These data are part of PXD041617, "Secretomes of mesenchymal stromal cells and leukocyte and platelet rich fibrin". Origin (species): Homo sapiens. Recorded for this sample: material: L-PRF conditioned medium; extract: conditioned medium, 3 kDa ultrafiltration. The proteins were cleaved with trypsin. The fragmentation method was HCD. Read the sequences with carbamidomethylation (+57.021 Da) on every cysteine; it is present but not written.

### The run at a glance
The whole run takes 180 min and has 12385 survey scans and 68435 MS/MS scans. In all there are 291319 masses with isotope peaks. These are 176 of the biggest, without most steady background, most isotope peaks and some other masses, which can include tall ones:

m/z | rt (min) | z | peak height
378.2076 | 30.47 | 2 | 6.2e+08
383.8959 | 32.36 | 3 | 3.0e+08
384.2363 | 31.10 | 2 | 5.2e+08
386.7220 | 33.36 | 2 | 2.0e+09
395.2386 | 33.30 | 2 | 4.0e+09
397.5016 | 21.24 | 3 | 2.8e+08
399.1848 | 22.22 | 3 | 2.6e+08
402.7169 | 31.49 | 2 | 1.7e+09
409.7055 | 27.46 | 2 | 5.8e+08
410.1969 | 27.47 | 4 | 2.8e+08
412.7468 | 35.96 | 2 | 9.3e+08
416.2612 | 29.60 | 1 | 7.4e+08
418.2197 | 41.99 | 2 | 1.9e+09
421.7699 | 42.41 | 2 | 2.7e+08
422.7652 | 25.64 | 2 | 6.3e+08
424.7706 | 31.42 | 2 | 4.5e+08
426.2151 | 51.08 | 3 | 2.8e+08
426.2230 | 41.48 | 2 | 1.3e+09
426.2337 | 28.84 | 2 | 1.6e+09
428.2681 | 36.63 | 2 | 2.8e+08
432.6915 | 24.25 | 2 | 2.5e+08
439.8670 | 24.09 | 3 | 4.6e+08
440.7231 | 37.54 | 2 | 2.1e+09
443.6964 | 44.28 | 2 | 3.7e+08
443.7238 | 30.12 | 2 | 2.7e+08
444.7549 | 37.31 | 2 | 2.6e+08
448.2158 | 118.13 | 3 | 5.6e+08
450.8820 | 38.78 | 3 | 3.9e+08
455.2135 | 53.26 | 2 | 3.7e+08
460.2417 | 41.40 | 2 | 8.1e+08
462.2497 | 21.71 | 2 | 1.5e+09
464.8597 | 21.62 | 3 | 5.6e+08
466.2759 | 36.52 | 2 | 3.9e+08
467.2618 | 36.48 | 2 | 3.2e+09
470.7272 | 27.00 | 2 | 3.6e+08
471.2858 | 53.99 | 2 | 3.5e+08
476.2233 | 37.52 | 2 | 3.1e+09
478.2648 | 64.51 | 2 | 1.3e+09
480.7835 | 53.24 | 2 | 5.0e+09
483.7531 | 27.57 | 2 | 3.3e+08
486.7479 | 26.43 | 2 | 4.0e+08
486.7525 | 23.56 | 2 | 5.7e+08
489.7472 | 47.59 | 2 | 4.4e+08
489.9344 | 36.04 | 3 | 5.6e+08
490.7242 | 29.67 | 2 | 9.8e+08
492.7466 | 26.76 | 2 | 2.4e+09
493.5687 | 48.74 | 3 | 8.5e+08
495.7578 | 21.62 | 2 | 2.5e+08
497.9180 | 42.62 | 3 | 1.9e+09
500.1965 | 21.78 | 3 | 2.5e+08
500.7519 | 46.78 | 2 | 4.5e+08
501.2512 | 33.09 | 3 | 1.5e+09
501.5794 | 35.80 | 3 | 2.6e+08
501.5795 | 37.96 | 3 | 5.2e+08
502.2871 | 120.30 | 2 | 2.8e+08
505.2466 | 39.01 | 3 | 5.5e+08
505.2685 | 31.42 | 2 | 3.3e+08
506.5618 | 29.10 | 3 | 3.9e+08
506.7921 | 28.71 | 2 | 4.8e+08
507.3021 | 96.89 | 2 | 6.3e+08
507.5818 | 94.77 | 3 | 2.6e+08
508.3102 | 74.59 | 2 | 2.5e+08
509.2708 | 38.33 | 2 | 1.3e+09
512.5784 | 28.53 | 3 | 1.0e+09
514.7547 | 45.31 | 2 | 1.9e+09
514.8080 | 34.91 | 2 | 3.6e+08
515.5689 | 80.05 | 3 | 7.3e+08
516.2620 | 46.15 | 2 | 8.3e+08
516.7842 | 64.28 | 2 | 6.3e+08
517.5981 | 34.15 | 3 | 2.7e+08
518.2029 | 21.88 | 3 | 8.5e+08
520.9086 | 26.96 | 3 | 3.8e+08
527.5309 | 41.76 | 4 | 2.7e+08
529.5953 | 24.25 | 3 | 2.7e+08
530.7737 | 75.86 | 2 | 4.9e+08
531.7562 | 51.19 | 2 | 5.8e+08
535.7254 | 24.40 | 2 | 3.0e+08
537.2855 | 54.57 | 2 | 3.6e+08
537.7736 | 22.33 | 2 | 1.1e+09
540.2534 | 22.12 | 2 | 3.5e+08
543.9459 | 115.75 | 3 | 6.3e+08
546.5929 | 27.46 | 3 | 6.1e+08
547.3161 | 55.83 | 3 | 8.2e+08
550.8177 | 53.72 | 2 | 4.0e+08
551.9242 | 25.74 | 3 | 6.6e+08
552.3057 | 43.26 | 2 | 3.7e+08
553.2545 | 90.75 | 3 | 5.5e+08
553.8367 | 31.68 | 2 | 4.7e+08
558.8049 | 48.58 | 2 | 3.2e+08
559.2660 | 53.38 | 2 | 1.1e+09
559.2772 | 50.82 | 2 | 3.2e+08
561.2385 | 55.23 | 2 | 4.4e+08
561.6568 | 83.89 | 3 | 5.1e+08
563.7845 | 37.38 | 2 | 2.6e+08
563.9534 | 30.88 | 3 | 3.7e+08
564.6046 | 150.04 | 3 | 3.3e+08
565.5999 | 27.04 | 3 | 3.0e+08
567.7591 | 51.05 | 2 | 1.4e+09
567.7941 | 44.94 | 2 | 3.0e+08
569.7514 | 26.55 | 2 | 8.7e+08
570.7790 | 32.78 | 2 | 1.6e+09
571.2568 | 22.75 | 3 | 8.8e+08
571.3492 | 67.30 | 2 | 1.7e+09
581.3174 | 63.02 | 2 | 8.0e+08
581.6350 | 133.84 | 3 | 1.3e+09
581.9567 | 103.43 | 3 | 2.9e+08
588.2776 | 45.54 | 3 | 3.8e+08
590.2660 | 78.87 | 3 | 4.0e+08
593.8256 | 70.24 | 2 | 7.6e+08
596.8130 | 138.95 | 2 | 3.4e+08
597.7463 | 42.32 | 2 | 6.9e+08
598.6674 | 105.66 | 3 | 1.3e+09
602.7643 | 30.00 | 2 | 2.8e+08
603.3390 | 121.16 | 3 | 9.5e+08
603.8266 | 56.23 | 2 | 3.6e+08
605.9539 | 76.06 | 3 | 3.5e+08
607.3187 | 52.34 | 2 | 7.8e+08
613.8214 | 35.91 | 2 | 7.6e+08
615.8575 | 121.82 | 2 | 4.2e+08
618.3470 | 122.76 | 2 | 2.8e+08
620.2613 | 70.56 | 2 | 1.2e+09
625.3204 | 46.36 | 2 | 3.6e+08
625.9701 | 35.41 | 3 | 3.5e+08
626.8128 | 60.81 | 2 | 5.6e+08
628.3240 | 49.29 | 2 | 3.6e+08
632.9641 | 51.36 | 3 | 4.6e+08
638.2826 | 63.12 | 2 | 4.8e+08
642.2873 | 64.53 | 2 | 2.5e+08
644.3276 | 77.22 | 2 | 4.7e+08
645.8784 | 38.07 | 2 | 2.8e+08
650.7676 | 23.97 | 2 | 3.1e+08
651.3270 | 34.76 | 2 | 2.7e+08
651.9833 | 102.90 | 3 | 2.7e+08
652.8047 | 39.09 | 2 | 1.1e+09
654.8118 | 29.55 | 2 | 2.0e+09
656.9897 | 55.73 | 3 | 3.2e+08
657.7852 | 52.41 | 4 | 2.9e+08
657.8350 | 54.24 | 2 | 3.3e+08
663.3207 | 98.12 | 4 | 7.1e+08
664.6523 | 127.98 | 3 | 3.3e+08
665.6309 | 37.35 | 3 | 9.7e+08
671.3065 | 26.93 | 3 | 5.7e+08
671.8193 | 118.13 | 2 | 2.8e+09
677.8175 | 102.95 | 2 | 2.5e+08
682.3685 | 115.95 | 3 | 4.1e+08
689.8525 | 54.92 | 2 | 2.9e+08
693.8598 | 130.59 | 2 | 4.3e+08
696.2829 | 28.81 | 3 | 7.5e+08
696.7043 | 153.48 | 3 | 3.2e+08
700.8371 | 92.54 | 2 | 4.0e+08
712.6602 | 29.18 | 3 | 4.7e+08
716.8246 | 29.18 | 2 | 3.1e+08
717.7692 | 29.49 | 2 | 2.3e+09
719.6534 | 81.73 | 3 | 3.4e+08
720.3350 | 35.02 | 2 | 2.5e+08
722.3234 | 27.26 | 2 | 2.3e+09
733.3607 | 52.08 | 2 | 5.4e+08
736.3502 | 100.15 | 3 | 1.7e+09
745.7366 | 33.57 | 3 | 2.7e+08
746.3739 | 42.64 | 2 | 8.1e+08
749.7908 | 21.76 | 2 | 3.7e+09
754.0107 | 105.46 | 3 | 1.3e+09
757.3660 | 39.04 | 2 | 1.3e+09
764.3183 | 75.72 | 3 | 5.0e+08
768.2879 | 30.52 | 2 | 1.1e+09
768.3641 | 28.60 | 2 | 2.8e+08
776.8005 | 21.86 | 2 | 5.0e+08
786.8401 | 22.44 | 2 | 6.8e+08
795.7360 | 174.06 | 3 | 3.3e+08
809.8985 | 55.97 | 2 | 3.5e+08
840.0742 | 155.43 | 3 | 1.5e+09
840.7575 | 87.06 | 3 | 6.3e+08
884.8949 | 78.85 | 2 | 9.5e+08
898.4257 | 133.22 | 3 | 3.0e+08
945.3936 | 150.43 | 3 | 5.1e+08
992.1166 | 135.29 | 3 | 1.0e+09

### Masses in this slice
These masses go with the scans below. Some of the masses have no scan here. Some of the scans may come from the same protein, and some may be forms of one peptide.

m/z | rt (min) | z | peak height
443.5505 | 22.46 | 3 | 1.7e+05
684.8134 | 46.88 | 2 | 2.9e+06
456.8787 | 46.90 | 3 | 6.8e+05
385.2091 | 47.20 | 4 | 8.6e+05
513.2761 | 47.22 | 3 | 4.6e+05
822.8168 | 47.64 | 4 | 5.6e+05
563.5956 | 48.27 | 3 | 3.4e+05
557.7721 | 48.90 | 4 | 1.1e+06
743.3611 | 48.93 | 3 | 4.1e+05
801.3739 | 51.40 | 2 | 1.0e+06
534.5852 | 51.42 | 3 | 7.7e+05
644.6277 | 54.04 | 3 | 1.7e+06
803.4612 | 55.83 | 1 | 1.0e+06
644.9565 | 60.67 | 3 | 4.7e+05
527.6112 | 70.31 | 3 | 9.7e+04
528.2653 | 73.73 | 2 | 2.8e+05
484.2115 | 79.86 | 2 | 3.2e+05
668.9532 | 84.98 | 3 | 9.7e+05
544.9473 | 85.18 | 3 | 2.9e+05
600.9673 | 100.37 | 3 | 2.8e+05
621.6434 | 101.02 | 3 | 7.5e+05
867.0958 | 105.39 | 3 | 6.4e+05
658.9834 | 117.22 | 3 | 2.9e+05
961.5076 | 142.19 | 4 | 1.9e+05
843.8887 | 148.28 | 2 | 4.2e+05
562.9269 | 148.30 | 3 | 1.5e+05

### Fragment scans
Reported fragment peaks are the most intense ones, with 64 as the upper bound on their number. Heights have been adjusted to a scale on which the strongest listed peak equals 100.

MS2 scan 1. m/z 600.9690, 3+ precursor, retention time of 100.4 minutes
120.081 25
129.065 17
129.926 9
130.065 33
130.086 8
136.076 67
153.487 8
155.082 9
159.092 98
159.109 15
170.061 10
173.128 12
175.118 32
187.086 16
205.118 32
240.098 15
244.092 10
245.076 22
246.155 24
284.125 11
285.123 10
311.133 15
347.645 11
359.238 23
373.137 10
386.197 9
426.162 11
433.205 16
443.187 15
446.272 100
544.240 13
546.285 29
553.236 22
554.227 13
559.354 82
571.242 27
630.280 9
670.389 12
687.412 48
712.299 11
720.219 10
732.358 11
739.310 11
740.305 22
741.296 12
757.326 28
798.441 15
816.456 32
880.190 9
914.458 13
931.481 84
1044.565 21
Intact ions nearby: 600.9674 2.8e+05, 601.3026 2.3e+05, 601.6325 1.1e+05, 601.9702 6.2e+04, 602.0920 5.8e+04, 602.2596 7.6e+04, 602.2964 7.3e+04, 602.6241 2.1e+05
Possible peptides: {"QAQDQWLDEQLSIAR": 0.99}
Peak identities: 175.118 is y1; 246.155 is y2; 359.238 is y3; 446.272 is y4; 559.354 is y5; 687.412 is y6; 816.456 is y7; 931.481 is y8; 1044.565 is y9; 443.187 is b4; 571.242 is b5; 757.326 is b6; 670.389 is y6-NH3; 798.441 is y7-H2O; 914.458 is y8-NH3; 311.133 is b3-NH3; 426.162 is b4-NH3; 553.236 is b5-H2O; 739.310 is b6-H2O; 740.305 is b6-NH3; 244.092 is internal-QD; 245.076 is internal-DE; 373.137 is internal-DEQ; 544.240 is internal-WLDE; 159.092 is immonium W

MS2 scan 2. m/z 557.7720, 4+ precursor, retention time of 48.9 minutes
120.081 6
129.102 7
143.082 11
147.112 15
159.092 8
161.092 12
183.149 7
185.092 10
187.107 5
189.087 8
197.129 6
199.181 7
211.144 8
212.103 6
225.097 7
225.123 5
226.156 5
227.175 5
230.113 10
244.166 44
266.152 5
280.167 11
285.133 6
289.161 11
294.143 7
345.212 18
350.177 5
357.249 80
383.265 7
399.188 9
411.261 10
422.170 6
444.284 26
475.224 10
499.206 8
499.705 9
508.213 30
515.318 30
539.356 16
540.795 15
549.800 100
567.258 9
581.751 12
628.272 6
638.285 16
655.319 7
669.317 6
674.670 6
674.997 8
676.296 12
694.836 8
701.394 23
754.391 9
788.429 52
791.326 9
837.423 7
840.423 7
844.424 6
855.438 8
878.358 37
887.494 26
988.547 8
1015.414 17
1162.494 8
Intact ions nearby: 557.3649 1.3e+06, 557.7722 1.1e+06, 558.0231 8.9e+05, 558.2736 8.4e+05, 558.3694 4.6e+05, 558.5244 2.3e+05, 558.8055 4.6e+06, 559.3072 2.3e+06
Possible peptides: {"STQSHSVLILFHSDNSGENR": 0.99}
Peak identities: 289.161 is y2; 475.224 is y4; 676.296 is y6; 791.326 is y7; 878.358 is y8; 1015.414 is y9; 508.213 is y9²⁺; 1162.494 is y10; 581.751 is y10²⁺; 638.285 is y11²⁺; 694.836 is y12²⁺; 844.424 is y15²⁺; 189.087 is b2; 628.272 is b6; 840.423 is b8; 499.206 is y9-H2O²⁺; 499.705 is y9-NH3²⁺; 161.092 is a2; 120.081 is immonium F

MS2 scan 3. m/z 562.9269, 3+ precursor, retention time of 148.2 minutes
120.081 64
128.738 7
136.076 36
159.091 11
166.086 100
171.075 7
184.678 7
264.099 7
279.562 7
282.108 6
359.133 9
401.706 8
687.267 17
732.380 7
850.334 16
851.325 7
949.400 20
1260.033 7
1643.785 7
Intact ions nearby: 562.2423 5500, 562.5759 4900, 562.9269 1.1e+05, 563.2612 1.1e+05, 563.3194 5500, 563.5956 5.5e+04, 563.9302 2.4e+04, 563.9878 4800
Possible peptides: {"WGDAGAEYVVESTGVF": 0.90}
Peak identities: 166.086 is y1; 359.133 is b3; 687.267 is b7; 850.334 is b8; 949.400 is b9; 120.081 is immonium F; 136.076 is immonium Y; 159.091 is immonium W

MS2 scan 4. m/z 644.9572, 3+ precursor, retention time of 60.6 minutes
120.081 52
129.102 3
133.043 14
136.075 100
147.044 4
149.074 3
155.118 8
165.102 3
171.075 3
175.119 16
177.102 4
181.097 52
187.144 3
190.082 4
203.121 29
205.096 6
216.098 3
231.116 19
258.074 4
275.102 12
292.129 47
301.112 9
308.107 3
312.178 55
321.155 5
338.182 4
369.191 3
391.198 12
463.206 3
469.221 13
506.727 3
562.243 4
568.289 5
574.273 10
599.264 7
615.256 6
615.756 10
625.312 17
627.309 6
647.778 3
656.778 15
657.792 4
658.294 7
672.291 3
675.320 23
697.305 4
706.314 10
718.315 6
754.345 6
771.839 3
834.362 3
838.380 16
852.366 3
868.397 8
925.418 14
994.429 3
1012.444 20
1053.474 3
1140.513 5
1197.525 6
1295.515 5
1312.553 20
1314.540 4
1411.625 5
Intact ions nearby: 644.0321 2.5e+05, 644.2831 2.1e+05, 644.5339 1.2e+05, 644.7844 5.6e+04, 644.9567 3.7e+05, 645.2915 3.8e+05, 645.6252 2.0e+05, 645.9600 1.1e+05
Possible peptides: {"YQVMVN(deam)GQSSYTFDHR": 0.99}
Peak identities: 175.119 is y1; 312.178 is y2; 574.273 is y4; 675.320 is y5; 838.380 is y6; 925.418 is y7; 463.206 is y7²⁺; 1012.444 is y8; 506.727 is y8²⁺; 1140.513 is y9; 1197.525 is y10; 599.264 is y10²⁺; 1312.553 is y11; 656.778 is y11²⁺; 1411.625 is y12; 706.314 is y12²⁺; 771.839 is y13²⁺; 292.129 is b2; 391.198 is b3; 658.294 is y5-NH3; 994.429 is y8-H2O; 562.243 is y9-NH3²⁺; 1295.515 is y11-NH3; 647.778 is y11-H2O²⁺; 697.305 is y12-H2O²⁺; 275.102 is b2-NH3; 718.315 is b6-H2O; 203.121 is internal-VM-CO; 216.098 is internal-QS; 231.116 is internal-VM; 301.112 is internal-N(deam)GQ; 120.081 is immonium F; 136.075 is immonium Y

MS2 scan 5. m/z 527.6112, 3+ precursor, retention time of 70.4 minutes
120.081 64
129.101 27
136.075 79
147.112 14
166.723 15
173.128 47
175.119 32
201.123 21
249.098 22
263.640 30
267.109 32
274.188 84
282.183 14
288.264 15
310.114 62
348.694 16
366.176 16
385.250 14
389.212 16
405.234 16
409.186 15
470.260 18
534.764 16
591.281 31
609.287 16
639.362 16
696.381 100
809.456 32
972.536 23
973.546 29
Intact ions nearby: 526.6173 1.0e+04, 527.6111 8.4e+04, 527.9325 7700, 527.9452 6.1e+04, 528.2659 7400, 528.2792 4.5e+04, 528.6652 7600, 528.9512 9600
Possible peptides: {"(carb)-EHVTVYLGLHDVR": 0.60}
Peak identities: 175.119 is y1; 274.188 is y2; 389.212 is y3; 263.640 is y4²⁺; 639.362 is y5; 696.381 is y6; 348.694 is y6²⁺; 809.456 is y7; 405.234 is y7²⁺; 972.536 is y8; 470.260 is y12³⁺; 310.114 is b2; 409.186 is b3; 609.287 is b5; 591.281 is b5-H2O; 173.128 is internal-VT-CO; 201.123 is internal-VT; 366.176 is internal-LHD; 136.075 is immonium Y

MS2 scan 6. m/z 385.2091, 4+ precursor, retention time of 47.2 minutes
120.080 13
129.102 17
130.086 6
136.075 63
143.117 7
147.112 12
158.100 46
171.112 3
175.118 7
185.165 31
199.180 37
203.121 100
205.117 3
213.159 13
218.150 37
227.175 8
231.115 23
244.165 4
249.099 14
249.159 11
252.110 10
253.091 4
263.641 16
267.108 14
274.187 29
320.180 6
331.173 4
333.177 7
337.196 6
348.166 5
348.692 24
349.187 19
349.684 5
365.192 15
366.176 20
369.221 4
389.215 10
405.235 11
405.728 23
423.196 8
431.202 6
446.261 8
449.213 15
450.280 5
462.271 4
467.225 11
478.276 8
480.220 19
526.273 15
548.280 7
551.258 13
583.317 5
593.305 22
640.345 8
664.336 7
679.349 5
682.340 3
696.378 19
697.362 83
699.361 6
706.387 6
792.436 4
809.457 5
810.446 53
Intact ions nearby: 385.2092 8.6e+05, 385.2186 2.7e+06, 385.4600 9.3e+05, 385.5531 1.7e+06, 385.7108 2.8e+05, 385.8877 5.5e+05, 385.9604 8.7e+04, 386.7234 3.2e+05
Possible peptides: {"EHVTVYLGLHDVR": 0.99}
Peak identities: 175.118 is y1; 274.187 is y2; 389.215 is y3; 526.273 is y4; 263.641 is y4²⁺; 320.180 is y5²⁺; 696.378 is y6; 348.692 is y6²⁺; 809.457 is y7; 405.235 is y7²⁺; 267.108 is b2; 366.176 is b3; 467.225 is b4; 679.349 is y6-NH3; 792.436 is y7-NH3; 249.099 is b2-H2O; 348.166 is b3-H2O; 449.213 is b4-H2O; 548.280 is b5-H2O; 423.196 is internal-GLHD; 136.075 is immonium Y

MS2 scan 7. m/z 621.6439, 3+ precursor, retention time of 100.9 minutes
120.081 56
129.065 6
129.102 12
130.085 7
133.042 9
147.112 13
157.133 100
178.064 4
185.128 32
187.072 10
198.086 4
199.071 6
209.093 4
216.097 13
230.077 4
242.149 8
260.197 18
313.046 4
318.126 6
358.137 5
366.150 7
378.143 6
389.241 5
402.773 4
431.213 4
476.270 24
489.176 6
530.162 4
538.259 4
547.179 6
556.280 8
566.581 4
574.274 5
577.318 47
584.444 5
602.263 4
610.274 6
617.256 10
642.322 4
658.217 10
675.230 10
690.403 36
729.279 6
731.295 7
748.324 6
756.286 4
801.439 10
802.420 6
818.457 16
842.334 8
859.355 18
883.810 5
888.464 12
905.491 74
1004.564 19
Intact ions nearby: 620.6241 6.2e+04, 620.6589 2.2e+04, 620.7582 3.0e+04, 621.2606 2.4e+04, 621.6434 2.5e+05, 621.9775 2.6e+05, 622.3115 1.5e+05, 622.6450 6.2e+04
Possible peptides: {"AIGEMDNQVSQLTSELK": 0.99}
Peak identities: 147.112 is y1; 260.197 is y2; 389.241 is y3; 476.270 is y4; 577.318 is y5; 690.403 is y6; 818.457 is y7; 905.491 is y8; 1004.564 is y9; 185.128 is b2; 242.149 is b3; 617.256 is b6; 731.295 is b7; 859.355 is b8; 129.102 is y1-H2O; 130.085 is y1-NH3; 801.439 is y7-NH3; 888.464 is y8-NH3; 842.334 is b8-NH3; 157.133 is a2; 187.072 is internal-GE; 198.086 is internal-SQ-H2O; 216.097 is internal-SQ; 230.077 is internal-DN; 318.126 is internal-TSE; 358.137 is internal-DNQ; 431.213 is internal-LTSE; 489.176 is internal-MDNQ

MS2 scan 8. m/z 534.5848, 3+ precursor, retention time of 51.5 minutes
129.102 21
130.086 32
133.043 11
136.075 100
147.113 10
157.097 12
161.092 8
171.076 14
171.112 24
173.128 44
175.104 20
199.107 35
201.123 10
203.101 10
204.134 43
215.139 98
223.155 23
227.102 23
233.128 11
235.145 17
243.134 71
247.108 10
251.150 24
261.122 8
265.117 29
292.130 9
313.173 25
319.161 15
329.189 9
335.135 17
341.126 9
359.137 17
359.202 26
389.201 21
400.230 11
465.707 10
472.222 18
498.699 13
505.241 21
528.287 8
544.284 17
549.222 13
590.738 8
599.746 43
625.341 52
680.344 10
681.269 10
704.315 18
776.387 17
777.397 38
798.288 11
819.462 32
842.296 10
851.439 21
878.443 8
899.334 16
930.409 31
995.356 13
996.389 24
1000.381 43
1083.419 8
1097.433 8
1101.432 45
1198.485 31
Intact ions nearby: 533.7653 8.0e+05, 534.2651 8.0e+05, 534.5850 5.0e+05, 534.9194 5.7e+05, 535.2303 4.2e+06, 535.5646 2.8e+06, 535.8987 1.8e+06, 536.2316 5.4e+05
Possible peptides: {"SLPTCLPECGQPSR": 0.90}
Peak identities: 359.202 is y3; 544.284 is y5; 704.315 is y6; 930.409 is y8; 465.707 is y8²⁺; 201.123 is b2; 173.128 is a2; 133.043 is immonium C(cam)
Apparently also in the isolation window: YVTSAPMPEPQAPGR/3 at m/z 534.26, with 400.230 is y4; 528.287 is y5; 625.341 is y6; 851.439 is y8

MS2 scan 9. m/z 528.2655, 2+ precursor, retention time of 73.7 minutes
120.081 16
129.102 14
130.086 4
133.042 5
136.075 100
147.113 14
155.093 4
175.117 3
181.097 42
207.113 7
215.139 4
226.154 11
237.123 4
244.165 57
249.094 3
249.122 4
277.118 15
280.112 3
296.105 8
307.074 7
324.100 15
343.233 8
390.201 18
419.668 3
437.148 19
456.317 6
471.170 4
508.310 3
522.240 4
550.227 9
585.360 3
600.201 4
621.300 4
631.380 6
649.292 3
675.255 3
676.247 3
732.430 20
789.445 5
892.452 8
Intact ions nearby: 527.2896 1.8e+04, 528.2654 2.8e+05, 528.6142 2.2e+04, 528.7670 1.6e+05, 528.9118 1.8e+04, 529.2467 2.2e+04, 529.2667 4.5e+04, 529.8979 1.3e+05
Possible peptides: {"YCFEIVPK": 0.99}
Peak identities: 147.113 is y1; 244.165 is y2; 343.233 is y3; 456.317 is y4; 585.360 is y5; 732.430 is y6; 892.452 is y7; 324.100 is b2; 471.170 is b3; 129.102 is y1-H2O; 130.086 is y1-NH3; 226.154 is y2-H2O; 296.105 is a2; 249.122 is internal-FE-CO; 277.118 is internal-FE; 390.201 is internal-FEI; 437.148 is internal-CFE; 120.081 is immonium F; 133.042 is immonium C(cam); 136.075 is immonium Y

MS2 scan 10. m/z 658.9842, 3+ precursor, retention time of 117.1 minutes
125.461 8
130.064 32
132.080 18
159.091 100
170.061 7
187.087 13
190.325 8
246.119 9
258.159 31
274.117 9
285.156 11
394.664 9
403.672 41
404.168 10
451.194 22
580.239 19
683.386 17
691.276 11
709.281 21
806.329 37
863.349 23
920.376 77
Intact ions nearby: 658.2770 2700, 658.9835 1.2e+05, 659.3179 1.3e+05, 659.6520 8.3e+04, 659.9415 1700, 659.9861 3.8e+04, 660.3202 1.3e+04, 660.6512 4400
Possible peptides: {"WVVQGLVSWGGPEECGSK": 0.90}
Peak identities: 451.194 is y4; 580.239 is y5; 709.281 is y6; 806.329 is y7; 403.672 is y7²⁺; 863.349 is y8; 920.376 is y9; 683.386 is b6; 691.276 is y6-H2O; 394.664 is y7-H2O²⁺; 258.159 is a2; 274.117 is internal-SW; 285.156 is internal-VQG; 159.091 is immonium W

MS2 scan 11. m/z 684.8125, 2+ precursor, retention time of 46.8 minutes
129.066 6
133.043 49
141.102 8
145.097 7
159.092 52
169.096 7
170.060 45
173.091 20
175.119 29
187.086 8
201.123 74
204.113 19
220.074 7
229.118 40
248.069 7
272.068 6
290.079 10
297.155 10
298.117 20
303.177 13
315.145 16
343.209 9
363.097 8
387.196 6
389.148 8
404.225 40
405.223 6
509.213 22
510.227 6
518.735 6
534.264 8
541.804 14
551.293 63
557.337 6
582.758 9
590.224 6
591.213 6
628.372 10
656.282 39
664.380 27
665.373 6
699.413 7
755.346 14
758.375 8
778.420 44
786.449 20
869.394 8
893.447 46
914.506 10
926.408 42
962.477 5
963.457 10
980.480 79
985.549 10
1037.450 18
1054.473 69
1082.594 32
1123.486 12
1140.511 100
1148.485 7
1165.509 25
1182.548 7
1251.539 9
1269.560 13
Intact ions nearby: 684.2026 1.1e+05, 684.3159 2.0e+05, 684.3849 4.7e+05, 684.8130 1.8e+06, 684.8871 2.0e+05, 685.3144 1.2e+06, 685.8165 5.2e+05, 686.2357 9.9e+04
Possible peptides: {"VECSDNLFTQR": 0.99}
Peak identities: 175.119 is y1; 303.177 is y2; 404.225 is y3; 551.293 is y4; 664.380 is y5; 778.420 is y6; 893.447 is y7; 980.480 is y8; 1140.511 is y9; 1269.560 is y10; 229.118 is b2; 389.148 is b3; 591.213 is b5; 387.196 is y3-NH3; 534.264 is y4-NH3; 962.477 is y8-H2O; 963.457 is y8-NH3; 1123.486 is y9-NH3; 1251.539 is y10-H2O; 201.123 is a2; 220.074 is internal-CS-CO; 248.069 is internal-CS; 272.068 is internal-EC-H2O; 290.079 is internal-EC; 363.097 is internal-CSD; 133.043 is immonium C(cam)

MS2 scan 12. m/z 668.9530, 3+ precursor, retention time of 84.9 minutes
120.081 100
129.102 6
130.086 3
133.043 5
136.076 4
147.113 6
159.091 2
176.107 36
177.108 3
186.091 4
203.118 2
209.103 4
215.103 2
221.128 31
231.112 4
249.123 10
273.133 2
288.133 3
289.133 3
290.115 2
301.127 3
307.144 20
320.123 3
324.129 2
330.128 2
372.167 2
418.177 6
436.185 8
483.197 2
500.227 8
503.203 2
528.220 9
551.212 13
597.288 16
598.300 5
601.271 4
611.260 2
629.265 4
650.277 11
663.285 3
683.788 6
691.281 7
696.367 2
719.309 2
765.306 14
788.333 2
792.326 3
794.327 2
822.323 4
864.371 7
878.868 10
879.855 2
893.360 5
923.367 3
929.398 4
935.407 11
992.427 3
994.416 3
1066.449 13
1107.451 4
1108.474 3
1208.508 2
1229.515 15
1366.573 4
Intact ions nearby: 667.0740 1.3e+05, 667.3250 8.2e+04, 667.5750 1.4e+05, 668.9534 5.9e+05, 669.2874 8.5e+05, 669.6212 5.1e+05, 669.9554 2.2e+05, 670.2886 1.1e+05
Possible peptides: {"FTGFDAHYMAVDVDECK": 0.99}
Peak identities: 147.113 is y1; 307.144 is y2; 436.185 is y3; 551.212 is y4; 650.277 is y5; 765.306 is y6; 864.371 is y7; 935.407 is y8; 1066.449 is y9; 1229.515 is y10; 1366.573 is y11; 683.788 is y11²⁺; 719.309 is y12²⁺; 878.868 is y15²⁺; 929.398 is y16²⁺; 249.123 is b2; 129.102 is y1-H2O; 130.086 is y1-NH3; 289.133 is y2-H2O; 290.115 is y2-NH3; 418.177 is y3-H2O; 231.112 is b2-H2O; 288.133 is b3-H2O; 221.128 is a2; 663.285 is precursor-NH3³⁺; 209.103 is internal-AH; 215.103 is internal-VD; 273.133 is internal-HY-CO; 301.127 is internal-HY; 320.123 is internal-GFD; 324.129 is internal-DAH; 330.128 is internal-DVD; 372.167 is internal-AHY; 503.203 is internal-AHYM; 120.081 is immonium F; 133.043 is immonium C(cam); 136.076 is immonium Y

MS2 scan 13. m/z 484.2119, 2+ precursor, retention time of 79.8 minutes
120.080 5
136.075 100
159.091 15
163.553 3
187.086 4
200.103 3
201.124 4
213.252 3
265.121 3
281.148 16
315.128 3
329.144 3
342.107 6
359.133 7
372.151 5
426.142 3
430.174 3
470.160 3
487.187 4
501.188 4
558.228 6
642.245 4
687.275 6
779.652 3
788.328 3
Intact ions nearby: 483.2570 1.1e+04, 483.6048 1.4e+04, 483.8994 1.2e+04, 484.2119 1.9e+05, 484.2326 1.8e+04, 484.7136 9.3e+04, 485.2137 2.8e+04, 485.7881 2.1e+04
Possible peptides: {"WGDAGAEYV": 0.99}
Peak identities: 281.148 is y2; 359.133 is b3; 430.174 is b4; 487.187 is b5; 558.228 is b6; 687.275 is b7; 200.103 is internal-AGA; 315.128 is internal-DAGA; 329.144 is internal-AGAE; 136.075 is immonium Y; 159.091 is immonium W

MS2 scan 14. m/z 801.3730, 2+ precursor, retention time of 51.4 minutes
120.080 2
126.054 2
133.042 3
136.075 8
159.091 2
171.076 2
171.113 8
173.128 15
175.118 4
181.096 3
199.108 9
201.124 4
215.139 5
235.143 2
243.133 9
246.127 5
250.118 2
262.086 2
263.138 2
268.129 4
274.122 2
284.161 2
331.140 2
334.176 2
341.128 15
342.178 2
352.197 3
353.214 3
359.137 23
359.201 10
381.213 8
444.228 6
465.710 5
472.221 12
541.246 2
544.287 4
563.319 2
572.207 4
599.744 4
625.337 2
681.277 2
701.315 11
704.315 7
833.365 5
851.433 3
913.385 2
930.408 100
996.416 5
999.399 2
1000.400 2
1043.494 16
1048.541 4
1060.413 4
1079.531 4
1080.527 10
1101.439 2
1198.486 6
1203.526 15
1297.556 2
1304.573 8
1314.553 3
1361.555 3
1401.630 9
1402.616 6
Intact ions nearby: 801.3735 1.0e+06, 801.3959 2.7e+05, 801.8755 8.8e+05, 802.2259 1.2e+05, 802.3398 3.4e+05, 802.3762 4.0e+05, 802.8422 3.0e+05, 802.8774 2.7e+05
The same neutral mass as scan 8, in a different charge state and at about the same time. The peaks in common include that scan's b2, y3, y5, y6, y8 and y8²⁺.
Possible peptides: {"SLPTCLPECGQPSR": 0.99}
Peak identities: 175.118 is y1; 359.201 is y3; 544.287 is y5; 704.315 is y6; 833.365 is y7; 930.408 is y8; 465.710 is y8²⁺; 1043.494 is y9; 1203.526 is y10; 1304.573 is y11; 1401.630 is y12; 701.315 is y12²⁺; 201.124 is b2; 342.178 is y3-NH3; 913.385 is y8-NH3; 381.213 is b4-H2O; 541.246 is b5-H2O; 173.128 is a2; 171.113 is internal-PT-CO; 181.096 is internal-PT-H2O; 199.108 is internal-PT; 246.127 is internal-CL-CO; 262.086 is internal-TC; 274.122 is internal-CL; 341.128 is internal-PTC-H2O; 359.137 is internal-PTC; 472.221 is internal-LPTC; 133.042 is immonium C(cam)

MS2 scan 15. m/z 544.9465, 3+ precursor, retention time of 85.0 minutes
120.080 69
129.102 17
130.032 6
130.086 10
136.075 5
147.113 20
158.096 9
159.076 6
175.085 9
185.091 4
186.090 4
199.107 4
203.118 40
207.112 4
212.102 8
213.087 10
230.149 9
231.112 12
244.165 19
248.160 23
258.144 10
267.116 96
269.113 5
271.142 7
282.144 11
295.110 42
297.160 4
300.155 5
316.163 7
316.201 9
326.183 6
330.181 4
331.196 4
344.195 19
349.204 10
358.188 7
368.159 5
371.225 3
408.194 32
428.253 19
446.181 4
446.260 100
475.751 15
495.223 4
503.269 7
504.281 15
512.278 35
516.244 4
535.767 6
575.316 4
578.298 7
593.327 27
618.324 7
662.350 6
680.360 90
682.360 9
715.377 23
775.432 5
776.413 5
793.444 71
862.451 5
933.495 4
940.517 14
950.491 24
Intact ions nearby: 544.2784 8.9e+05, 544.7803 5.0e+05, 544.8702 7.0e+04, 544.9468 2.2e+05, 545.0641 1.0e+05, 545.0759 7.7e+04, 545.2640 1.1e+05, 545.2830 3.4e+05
Possible peptides: {"TGVITSPDFPNPYPK": 0.99}
Peak identities: 147.113 is y1; 244.165 is y2; 504.281 is y4; 618.324 is y5; 715.377 is y6; 358.188 is y6²⁺; 862.451 is y7; 159.076 is b2; 258.144 is b3; 371.225 is b4; 129.102 is y1-H2O; 130.086 is y1-NH3; 230.149 is a3; 120.080 is immonium F; 136.075 is immonium Y
Apparently also in the isolation window: M(ox)FLSFPTTK/2 at m/z 544.28, with 248.160 is y2; 295.110 is b2; 408.194 is b3; 446.260 is y4; 495.223 is b4; 593.327 is y5; 680.360 is y6; 793.444 is y7; 940.517 is y8

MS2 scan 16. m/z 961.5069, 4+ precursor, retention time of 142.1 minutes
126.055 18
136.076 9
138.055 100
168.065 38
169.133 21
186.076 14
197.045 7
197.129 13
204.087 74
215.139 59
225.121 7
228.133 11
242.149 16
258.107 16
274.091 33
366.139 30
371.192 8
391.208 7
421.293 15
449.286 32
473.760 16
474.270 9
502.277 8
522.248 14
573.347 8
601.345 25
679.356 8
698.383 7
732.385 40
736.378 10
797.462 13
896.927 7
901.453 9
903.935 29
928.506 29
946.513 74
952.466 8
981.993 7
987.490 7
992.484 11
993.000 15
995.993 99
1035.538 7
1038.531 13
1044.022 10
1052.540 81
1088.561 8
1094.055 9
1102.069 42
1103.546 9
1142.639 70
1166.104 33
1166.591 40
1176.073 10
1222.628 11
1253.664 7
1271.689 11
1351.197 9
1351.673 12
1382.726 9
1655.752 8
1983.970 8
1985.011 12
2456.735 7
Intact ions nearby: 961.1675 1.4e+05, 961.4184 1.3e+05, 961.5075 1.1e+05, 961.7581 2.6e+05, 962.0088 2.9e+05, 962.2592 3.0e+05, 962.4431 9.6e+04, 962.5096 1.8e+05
Possible peptides: {"VVLHPDFNIQNYNHDIALVQLQEPVPLGPHVMPV": 0.90}
Peak identities: 215.139 is y2; 679.356 is y6; 736.378 is y7; 946.513 is y9; 473.760 is y9²⁺; 1142.639 is y11; 1271.689 is y12; 449.286 is b4; 903.935 is b15²⁺; 995.993 is b17²⁺; 1052.540 is b18²⁺; 1102.069 is b19²⁺; 1166.104 is b20²⁺; 1222.628 is b21²⁺; 1351.197 is b23²⁺; 197.129 is y2-H2O; 1253.664 is y12-H2O; 1382.726 is y13-NH3; 987.490 is b17-NH3²⁺; 1044.022 is b18-NH3²⁺; 421.293 is a4; 228.133 is internal-NI; 242.149 is internal-IQ; 258.107 is internal-QE; 371.192 is internal-LQE; 391.208 is internal-GPHV; 502.277 is internal-PLGPH; 601.345 is internal-PLGPHV; 136.076 is immonium Y

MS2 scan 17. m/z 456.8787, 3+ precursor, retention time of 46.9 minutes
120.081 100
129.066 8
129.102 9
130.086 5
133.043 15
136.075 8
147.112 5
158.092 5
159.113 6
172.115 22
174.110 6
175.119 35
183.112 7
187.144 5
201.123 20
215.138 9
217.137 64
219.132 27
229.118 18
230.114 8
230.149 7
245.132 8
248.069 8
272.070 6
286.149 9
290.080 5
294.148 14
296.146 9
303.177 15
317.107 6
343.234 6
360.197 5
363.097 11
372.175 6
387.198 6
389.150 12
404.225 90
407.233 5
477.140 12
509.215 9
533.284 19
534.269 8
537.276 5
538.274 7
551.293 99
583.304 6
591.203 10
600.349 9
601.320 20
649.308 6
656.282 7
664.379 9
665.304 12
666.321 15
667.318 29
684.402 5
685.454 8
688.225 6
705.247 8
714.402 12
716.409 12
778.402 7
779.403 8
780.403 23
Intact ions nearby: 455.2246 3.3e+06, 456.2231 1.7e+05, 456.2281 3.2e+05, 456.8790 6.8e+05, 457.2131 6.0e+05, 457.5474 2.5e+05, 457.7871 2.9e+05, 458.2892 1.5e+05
The same neutral mass as scan 11, in a different charge state and at about the same time. Shared peaks include scan 11's b2, b3, b5, y1, y2, y3, y4 and y5.
Possible peptides: {"VECSDNLFTQR": 0.99}
Peak identities: 175.119 is y1; 303.177 is y2; 404.225 is y3; 551.293 is y4; 664.379 is y5; 229.118 is b2; 389.150 is b3; 591.203 is b5; 705.247 is b6; 158.092 is y1-NH3; 286.149 is y2-NH3; 387.198 is y3-NH3; 533.284 is y4-H2O; 534.269 is y4-NH3; 688.225 is b6-NH3; 201.123 is a2; 230.114 is internal-TQ; 248.069 is internal-CS; 272.070 is internal-EC-H2O; 290.080 is internal-EC; 317.107 is internal-SDN; 363.097 is internal-CSD; 477.140 is internal-CSDN; 120.081 is immonium F; 133.043 is immonium C(cam)

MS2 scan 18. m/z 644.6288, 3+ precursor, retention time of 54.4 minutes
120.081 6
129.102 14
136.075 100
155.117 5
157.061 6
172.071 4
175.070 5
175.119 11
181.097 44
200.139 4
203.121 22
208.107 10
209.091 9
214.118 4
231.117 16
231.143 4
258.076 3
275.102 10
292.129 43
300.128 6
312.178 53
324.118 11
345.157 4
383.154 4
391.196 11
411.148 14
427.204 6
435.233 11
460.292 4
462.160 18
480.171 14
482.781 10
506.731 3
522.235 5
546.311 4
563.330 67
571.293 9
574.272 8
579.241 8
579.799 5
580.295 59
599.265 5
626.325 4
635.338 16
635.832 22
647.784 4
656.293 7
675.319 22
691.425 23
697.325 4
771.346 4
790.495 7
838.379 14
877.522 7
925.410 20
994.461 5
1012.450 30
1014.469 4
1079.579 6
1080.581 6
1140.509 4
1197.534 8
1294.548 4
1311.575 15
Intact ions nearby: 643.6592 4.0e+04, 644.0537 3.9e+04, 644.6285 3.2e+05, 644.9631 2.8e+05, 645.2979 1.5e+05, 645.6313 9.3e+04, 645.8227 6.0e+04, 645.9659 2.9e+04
Relative to scan 4, the neutral mass is about 0.99 Da lighter. Recurring here: that scan's y5, y6, y7, y8, y8²⁺, y9, y10 and y10²⁺. Moved by the same mass, divided by the ion's charge: that scan's y11 to 1311.575, y11²⁺ to 656.293, y13²⁺ to 771.346.
Possible peptides: {"YQVMVNGQSSYTFDHR": 0.99}
Peak identities: 175.119 is y1; 312.178 is y2; 427.204 is y3; 574.272 is y4; 675.319 is y5; 838.379 is y6; 925.410 is y7; 1012.450 is y8; 506.731 is y8²⁺; 1140.509 is y9; 1197.534 is y10; 599.265 is y10²⁺; 1311.575 is y11; 656.293 is y11²⁺; 771.346 is y13²⁺; 292.129 is b2; 391.196 is b3; 522.235 is b4; 1294.548 is y11-NH3; 647.784 is y11-NH3²⁺; 275.102 is b2-NH3; 157.061 is internal-SS-H2O; 172.071 is internal-NG; 175.070 is internal-SS; 203.121 is internal-VM-CO; 214.118 is internal-VN; 231.117 is internal-VM; 300.128 is internal-NGQ; 345.157 is internal-MVN; 120.081 is immonium F; 136.075 is immonium Y

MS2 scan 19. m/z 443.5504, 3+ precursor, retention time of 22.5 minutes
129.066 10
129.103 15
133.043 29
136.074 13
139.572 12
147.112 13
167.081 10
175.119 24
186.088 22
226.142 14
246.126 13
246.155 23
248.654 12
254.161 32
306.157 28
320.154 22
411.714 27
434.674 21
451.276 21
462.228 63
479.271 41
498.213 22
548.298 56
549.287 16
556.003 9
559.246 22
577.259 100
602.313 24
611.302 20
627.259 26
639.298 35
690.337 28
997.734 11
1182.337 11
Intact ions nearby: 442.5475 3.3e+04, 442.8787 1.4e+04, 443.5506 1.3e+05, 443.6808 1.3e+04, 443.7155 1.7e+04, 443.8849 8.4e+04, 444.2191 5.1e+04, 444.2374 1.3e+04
Possible peptides: {"PRPGACIDSEAR": 0.99}
Peak identities: 175.119 is y1; 246.155 is y2; 462.228 is y4; 577.259 is y5; 690.337 is y6; 254.161 is b2; 479.271 is b5; 639.298 is b6; 320.154 is b6²⁺; 559.246 is y5-H2O; 451.276 is a5; 611.302 is a6; 129.066 is internal-GA; 133.043 is immonium C(cam)

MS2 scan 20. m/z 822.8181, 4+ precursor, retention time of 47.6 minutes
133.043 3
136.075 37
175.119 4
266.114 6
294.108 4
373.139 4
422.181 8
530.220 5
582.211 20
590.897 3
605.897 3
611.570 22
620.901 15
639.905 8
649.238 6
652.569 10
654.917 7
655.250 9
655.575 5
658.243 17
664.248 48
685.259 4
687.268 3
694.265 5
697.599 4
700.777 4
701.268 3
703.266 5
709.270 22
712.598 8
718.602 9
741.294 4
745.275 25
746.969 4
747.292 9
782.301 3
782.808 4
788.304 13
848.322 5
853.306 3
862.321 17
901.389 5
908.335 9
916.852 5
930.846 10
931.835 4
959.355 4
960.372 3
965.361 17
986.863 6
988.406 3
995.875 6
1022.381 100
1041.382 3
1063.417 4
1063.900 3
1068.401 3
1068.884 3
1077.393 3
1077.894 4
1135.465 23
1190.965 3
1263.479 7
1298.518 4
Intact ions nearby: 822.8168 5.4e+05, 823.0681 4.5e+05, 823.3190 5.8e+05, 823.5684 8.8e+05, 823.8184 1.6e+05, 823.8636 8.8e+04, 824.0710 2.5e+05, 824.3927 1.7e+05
Possible peptides: unassigned

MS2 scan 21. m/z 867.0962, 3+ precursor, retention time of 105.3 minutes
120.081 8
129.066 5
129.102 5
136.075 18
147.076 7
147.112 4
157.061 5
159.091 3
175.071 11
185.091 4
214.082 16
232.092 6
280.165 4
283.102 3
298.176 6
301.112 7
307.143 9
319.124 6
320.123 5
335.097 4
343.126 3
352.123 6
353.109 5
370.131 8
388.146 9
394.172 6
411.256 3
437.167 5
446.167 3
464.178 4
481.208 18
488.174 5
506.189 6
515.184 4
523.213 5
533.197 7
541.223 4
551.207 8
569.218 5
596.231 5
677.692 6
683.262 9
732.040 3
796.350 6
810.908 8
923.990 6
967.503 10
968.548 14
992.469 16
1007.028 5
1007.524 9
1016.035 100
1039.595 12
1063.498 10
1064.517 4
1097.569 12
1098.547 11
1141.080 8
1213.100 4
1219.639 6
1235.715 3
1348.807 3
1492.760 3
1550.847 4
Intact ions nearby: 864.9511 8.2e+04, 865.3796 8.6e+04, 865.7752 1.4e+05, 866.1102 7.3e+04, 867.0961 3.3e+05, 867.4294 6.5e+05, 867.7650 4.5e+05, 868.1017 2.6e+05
Possible peptides: not identified

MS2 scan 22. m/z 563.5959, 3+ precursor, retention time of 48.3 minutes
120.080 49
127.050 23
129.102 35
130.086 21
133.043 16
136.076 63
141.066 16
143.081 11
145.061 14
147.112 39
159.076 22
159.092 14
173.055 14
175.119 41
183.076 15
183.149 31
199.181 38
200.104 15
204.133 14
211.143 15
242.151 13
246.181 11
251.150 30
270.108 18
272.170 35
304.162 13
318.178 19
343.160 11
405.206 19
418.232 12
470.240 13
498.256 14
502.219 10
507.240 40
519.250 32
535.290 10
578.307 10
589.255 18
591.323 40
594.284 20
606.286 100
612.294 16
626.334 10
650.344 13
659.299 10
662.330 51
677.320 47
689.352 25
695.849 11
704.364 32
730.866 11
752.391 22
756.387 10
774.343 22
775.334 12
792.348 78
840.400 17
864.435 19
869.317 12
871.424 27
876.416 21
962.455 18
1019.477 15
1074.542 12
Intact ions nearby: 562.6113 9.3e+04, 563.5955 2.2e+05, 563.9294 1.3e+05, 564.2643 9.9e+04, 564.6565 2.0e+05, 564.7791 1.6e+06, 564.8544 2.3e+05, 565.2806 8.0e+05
Possible peptides: {"GDPLGTEGGLDASNTER": 0.99}
Peak identities: 175.119 is y1; 304.162 is y2; 405.206 is y3; 519.250 is y4; 606.286 is y5; 677.320 is y6; 792.348 is y7; 962.455 is y9; 1019.477 is y10; 173.055 is b2; 270.108 is b3; 502.219 is y4-NH3; 589.255 is y5-NH3; 774.343 is y7-H2O; 145.061 is a2; 343.160 is internal-GGLD; 498.256 is internal-PLGTE

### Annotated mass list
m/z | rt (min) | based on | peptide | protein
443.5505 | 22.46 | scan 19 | PRPGACIDSEAR | SEMA4D
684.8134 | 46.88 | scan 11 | VECSDNLFTQR | MASP1 (or a close relative)
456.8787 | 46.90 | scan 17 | VECSDNLFTQR | MASP1 (or a close relative)
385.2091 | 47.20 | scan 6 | EHVTVYLGLHDVR | MASP1
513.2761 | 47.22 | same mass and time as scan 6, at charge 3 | EHVTVYLGLHDVR | MASP1
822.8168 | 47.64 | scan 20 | not assigned | -
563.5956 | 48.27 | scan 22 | GDPLGTEGGLDASNTER | PTPRJ
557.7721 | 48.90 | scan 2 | STQSHSVLILFHSDNSGENR | MASP1 (or a close relative)
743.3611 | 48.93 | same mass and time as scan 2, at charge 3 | STQSHSVLILFHSDNSGENR | MASP1 (or a close relative)
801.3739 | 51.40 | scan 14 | SLPTCLPECGQPSR | MASP1
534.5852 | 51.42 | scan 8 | SLPTCLPECGQPSR | MASP1
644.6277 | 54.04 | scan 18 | YQVMVNGQSSYTFDHR | CLC
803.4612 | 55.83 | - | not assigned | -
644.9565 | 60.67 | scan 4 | YQVMVN(deam)GQSSYTFDHR | CLC
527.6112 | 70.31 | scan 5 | (carb)-EHVTVYLGLHDVR (uncertain) | MASP1, if the peptide is right
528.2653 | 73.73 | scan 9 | YCFEIVPK | PTPRJ
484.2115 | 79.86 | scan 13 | WGDAGAEYV | GAPDH
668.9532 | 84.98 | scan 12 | FTGFDAHYMAVDVDECK | MASP1 (or a close relative)
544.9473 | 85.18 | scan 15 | TGVITSPDFPNPYPK | MASP1 (or a close relative)
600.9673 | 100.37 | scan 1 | QAQDQWLDEQLSIAR | CPPED1
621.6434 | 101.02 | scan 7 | AIGEMDNQVSQLTSELK | COLEC11
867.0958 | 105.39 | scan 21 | not assigned | -
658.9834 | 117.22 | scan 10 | WVVQGLVSWGGPEECGSK | MASP1
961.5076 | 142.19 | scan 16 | VVLHPDFNIQNYNHDIALVQLQEPVPLGPHVMPV | MASP1
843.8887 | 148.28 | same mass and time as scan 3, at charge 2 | WGDAGAEYVVESTGVF | GAPDH
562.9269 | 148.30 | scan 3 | WGDAGAEYVVESTGVF | GAPDH

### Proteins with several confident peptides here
- Scans 2, 6, 8, 10, 11, 12, 14, 15, 16 and 17: 8 peptides of Isoform 2 of Mannan-binding lectin serine protease 1 (MASP1, P48740-2). These scans cover residues 128-144, 183-208, 269-288, 428-441, 514-526, 539-572 and 678-695 of its 728 residues. 4 of the peptides could also come from a close relative. Scan 5 may belong here too.
- Scans 3 and 13: 2 peptides of Glyceraldehyde-3-phosphate dehydrogenase (GAPDH, P04406). These scans cover residues 87-102 of its 335 residues.
- Scans 9 and 22: 2 peptides of Receptor-type tyrosine-protein phosphatase eta (PTPRJ, Q12913). These scans cover residues 282-298 and 515-522 of its 1337 residues.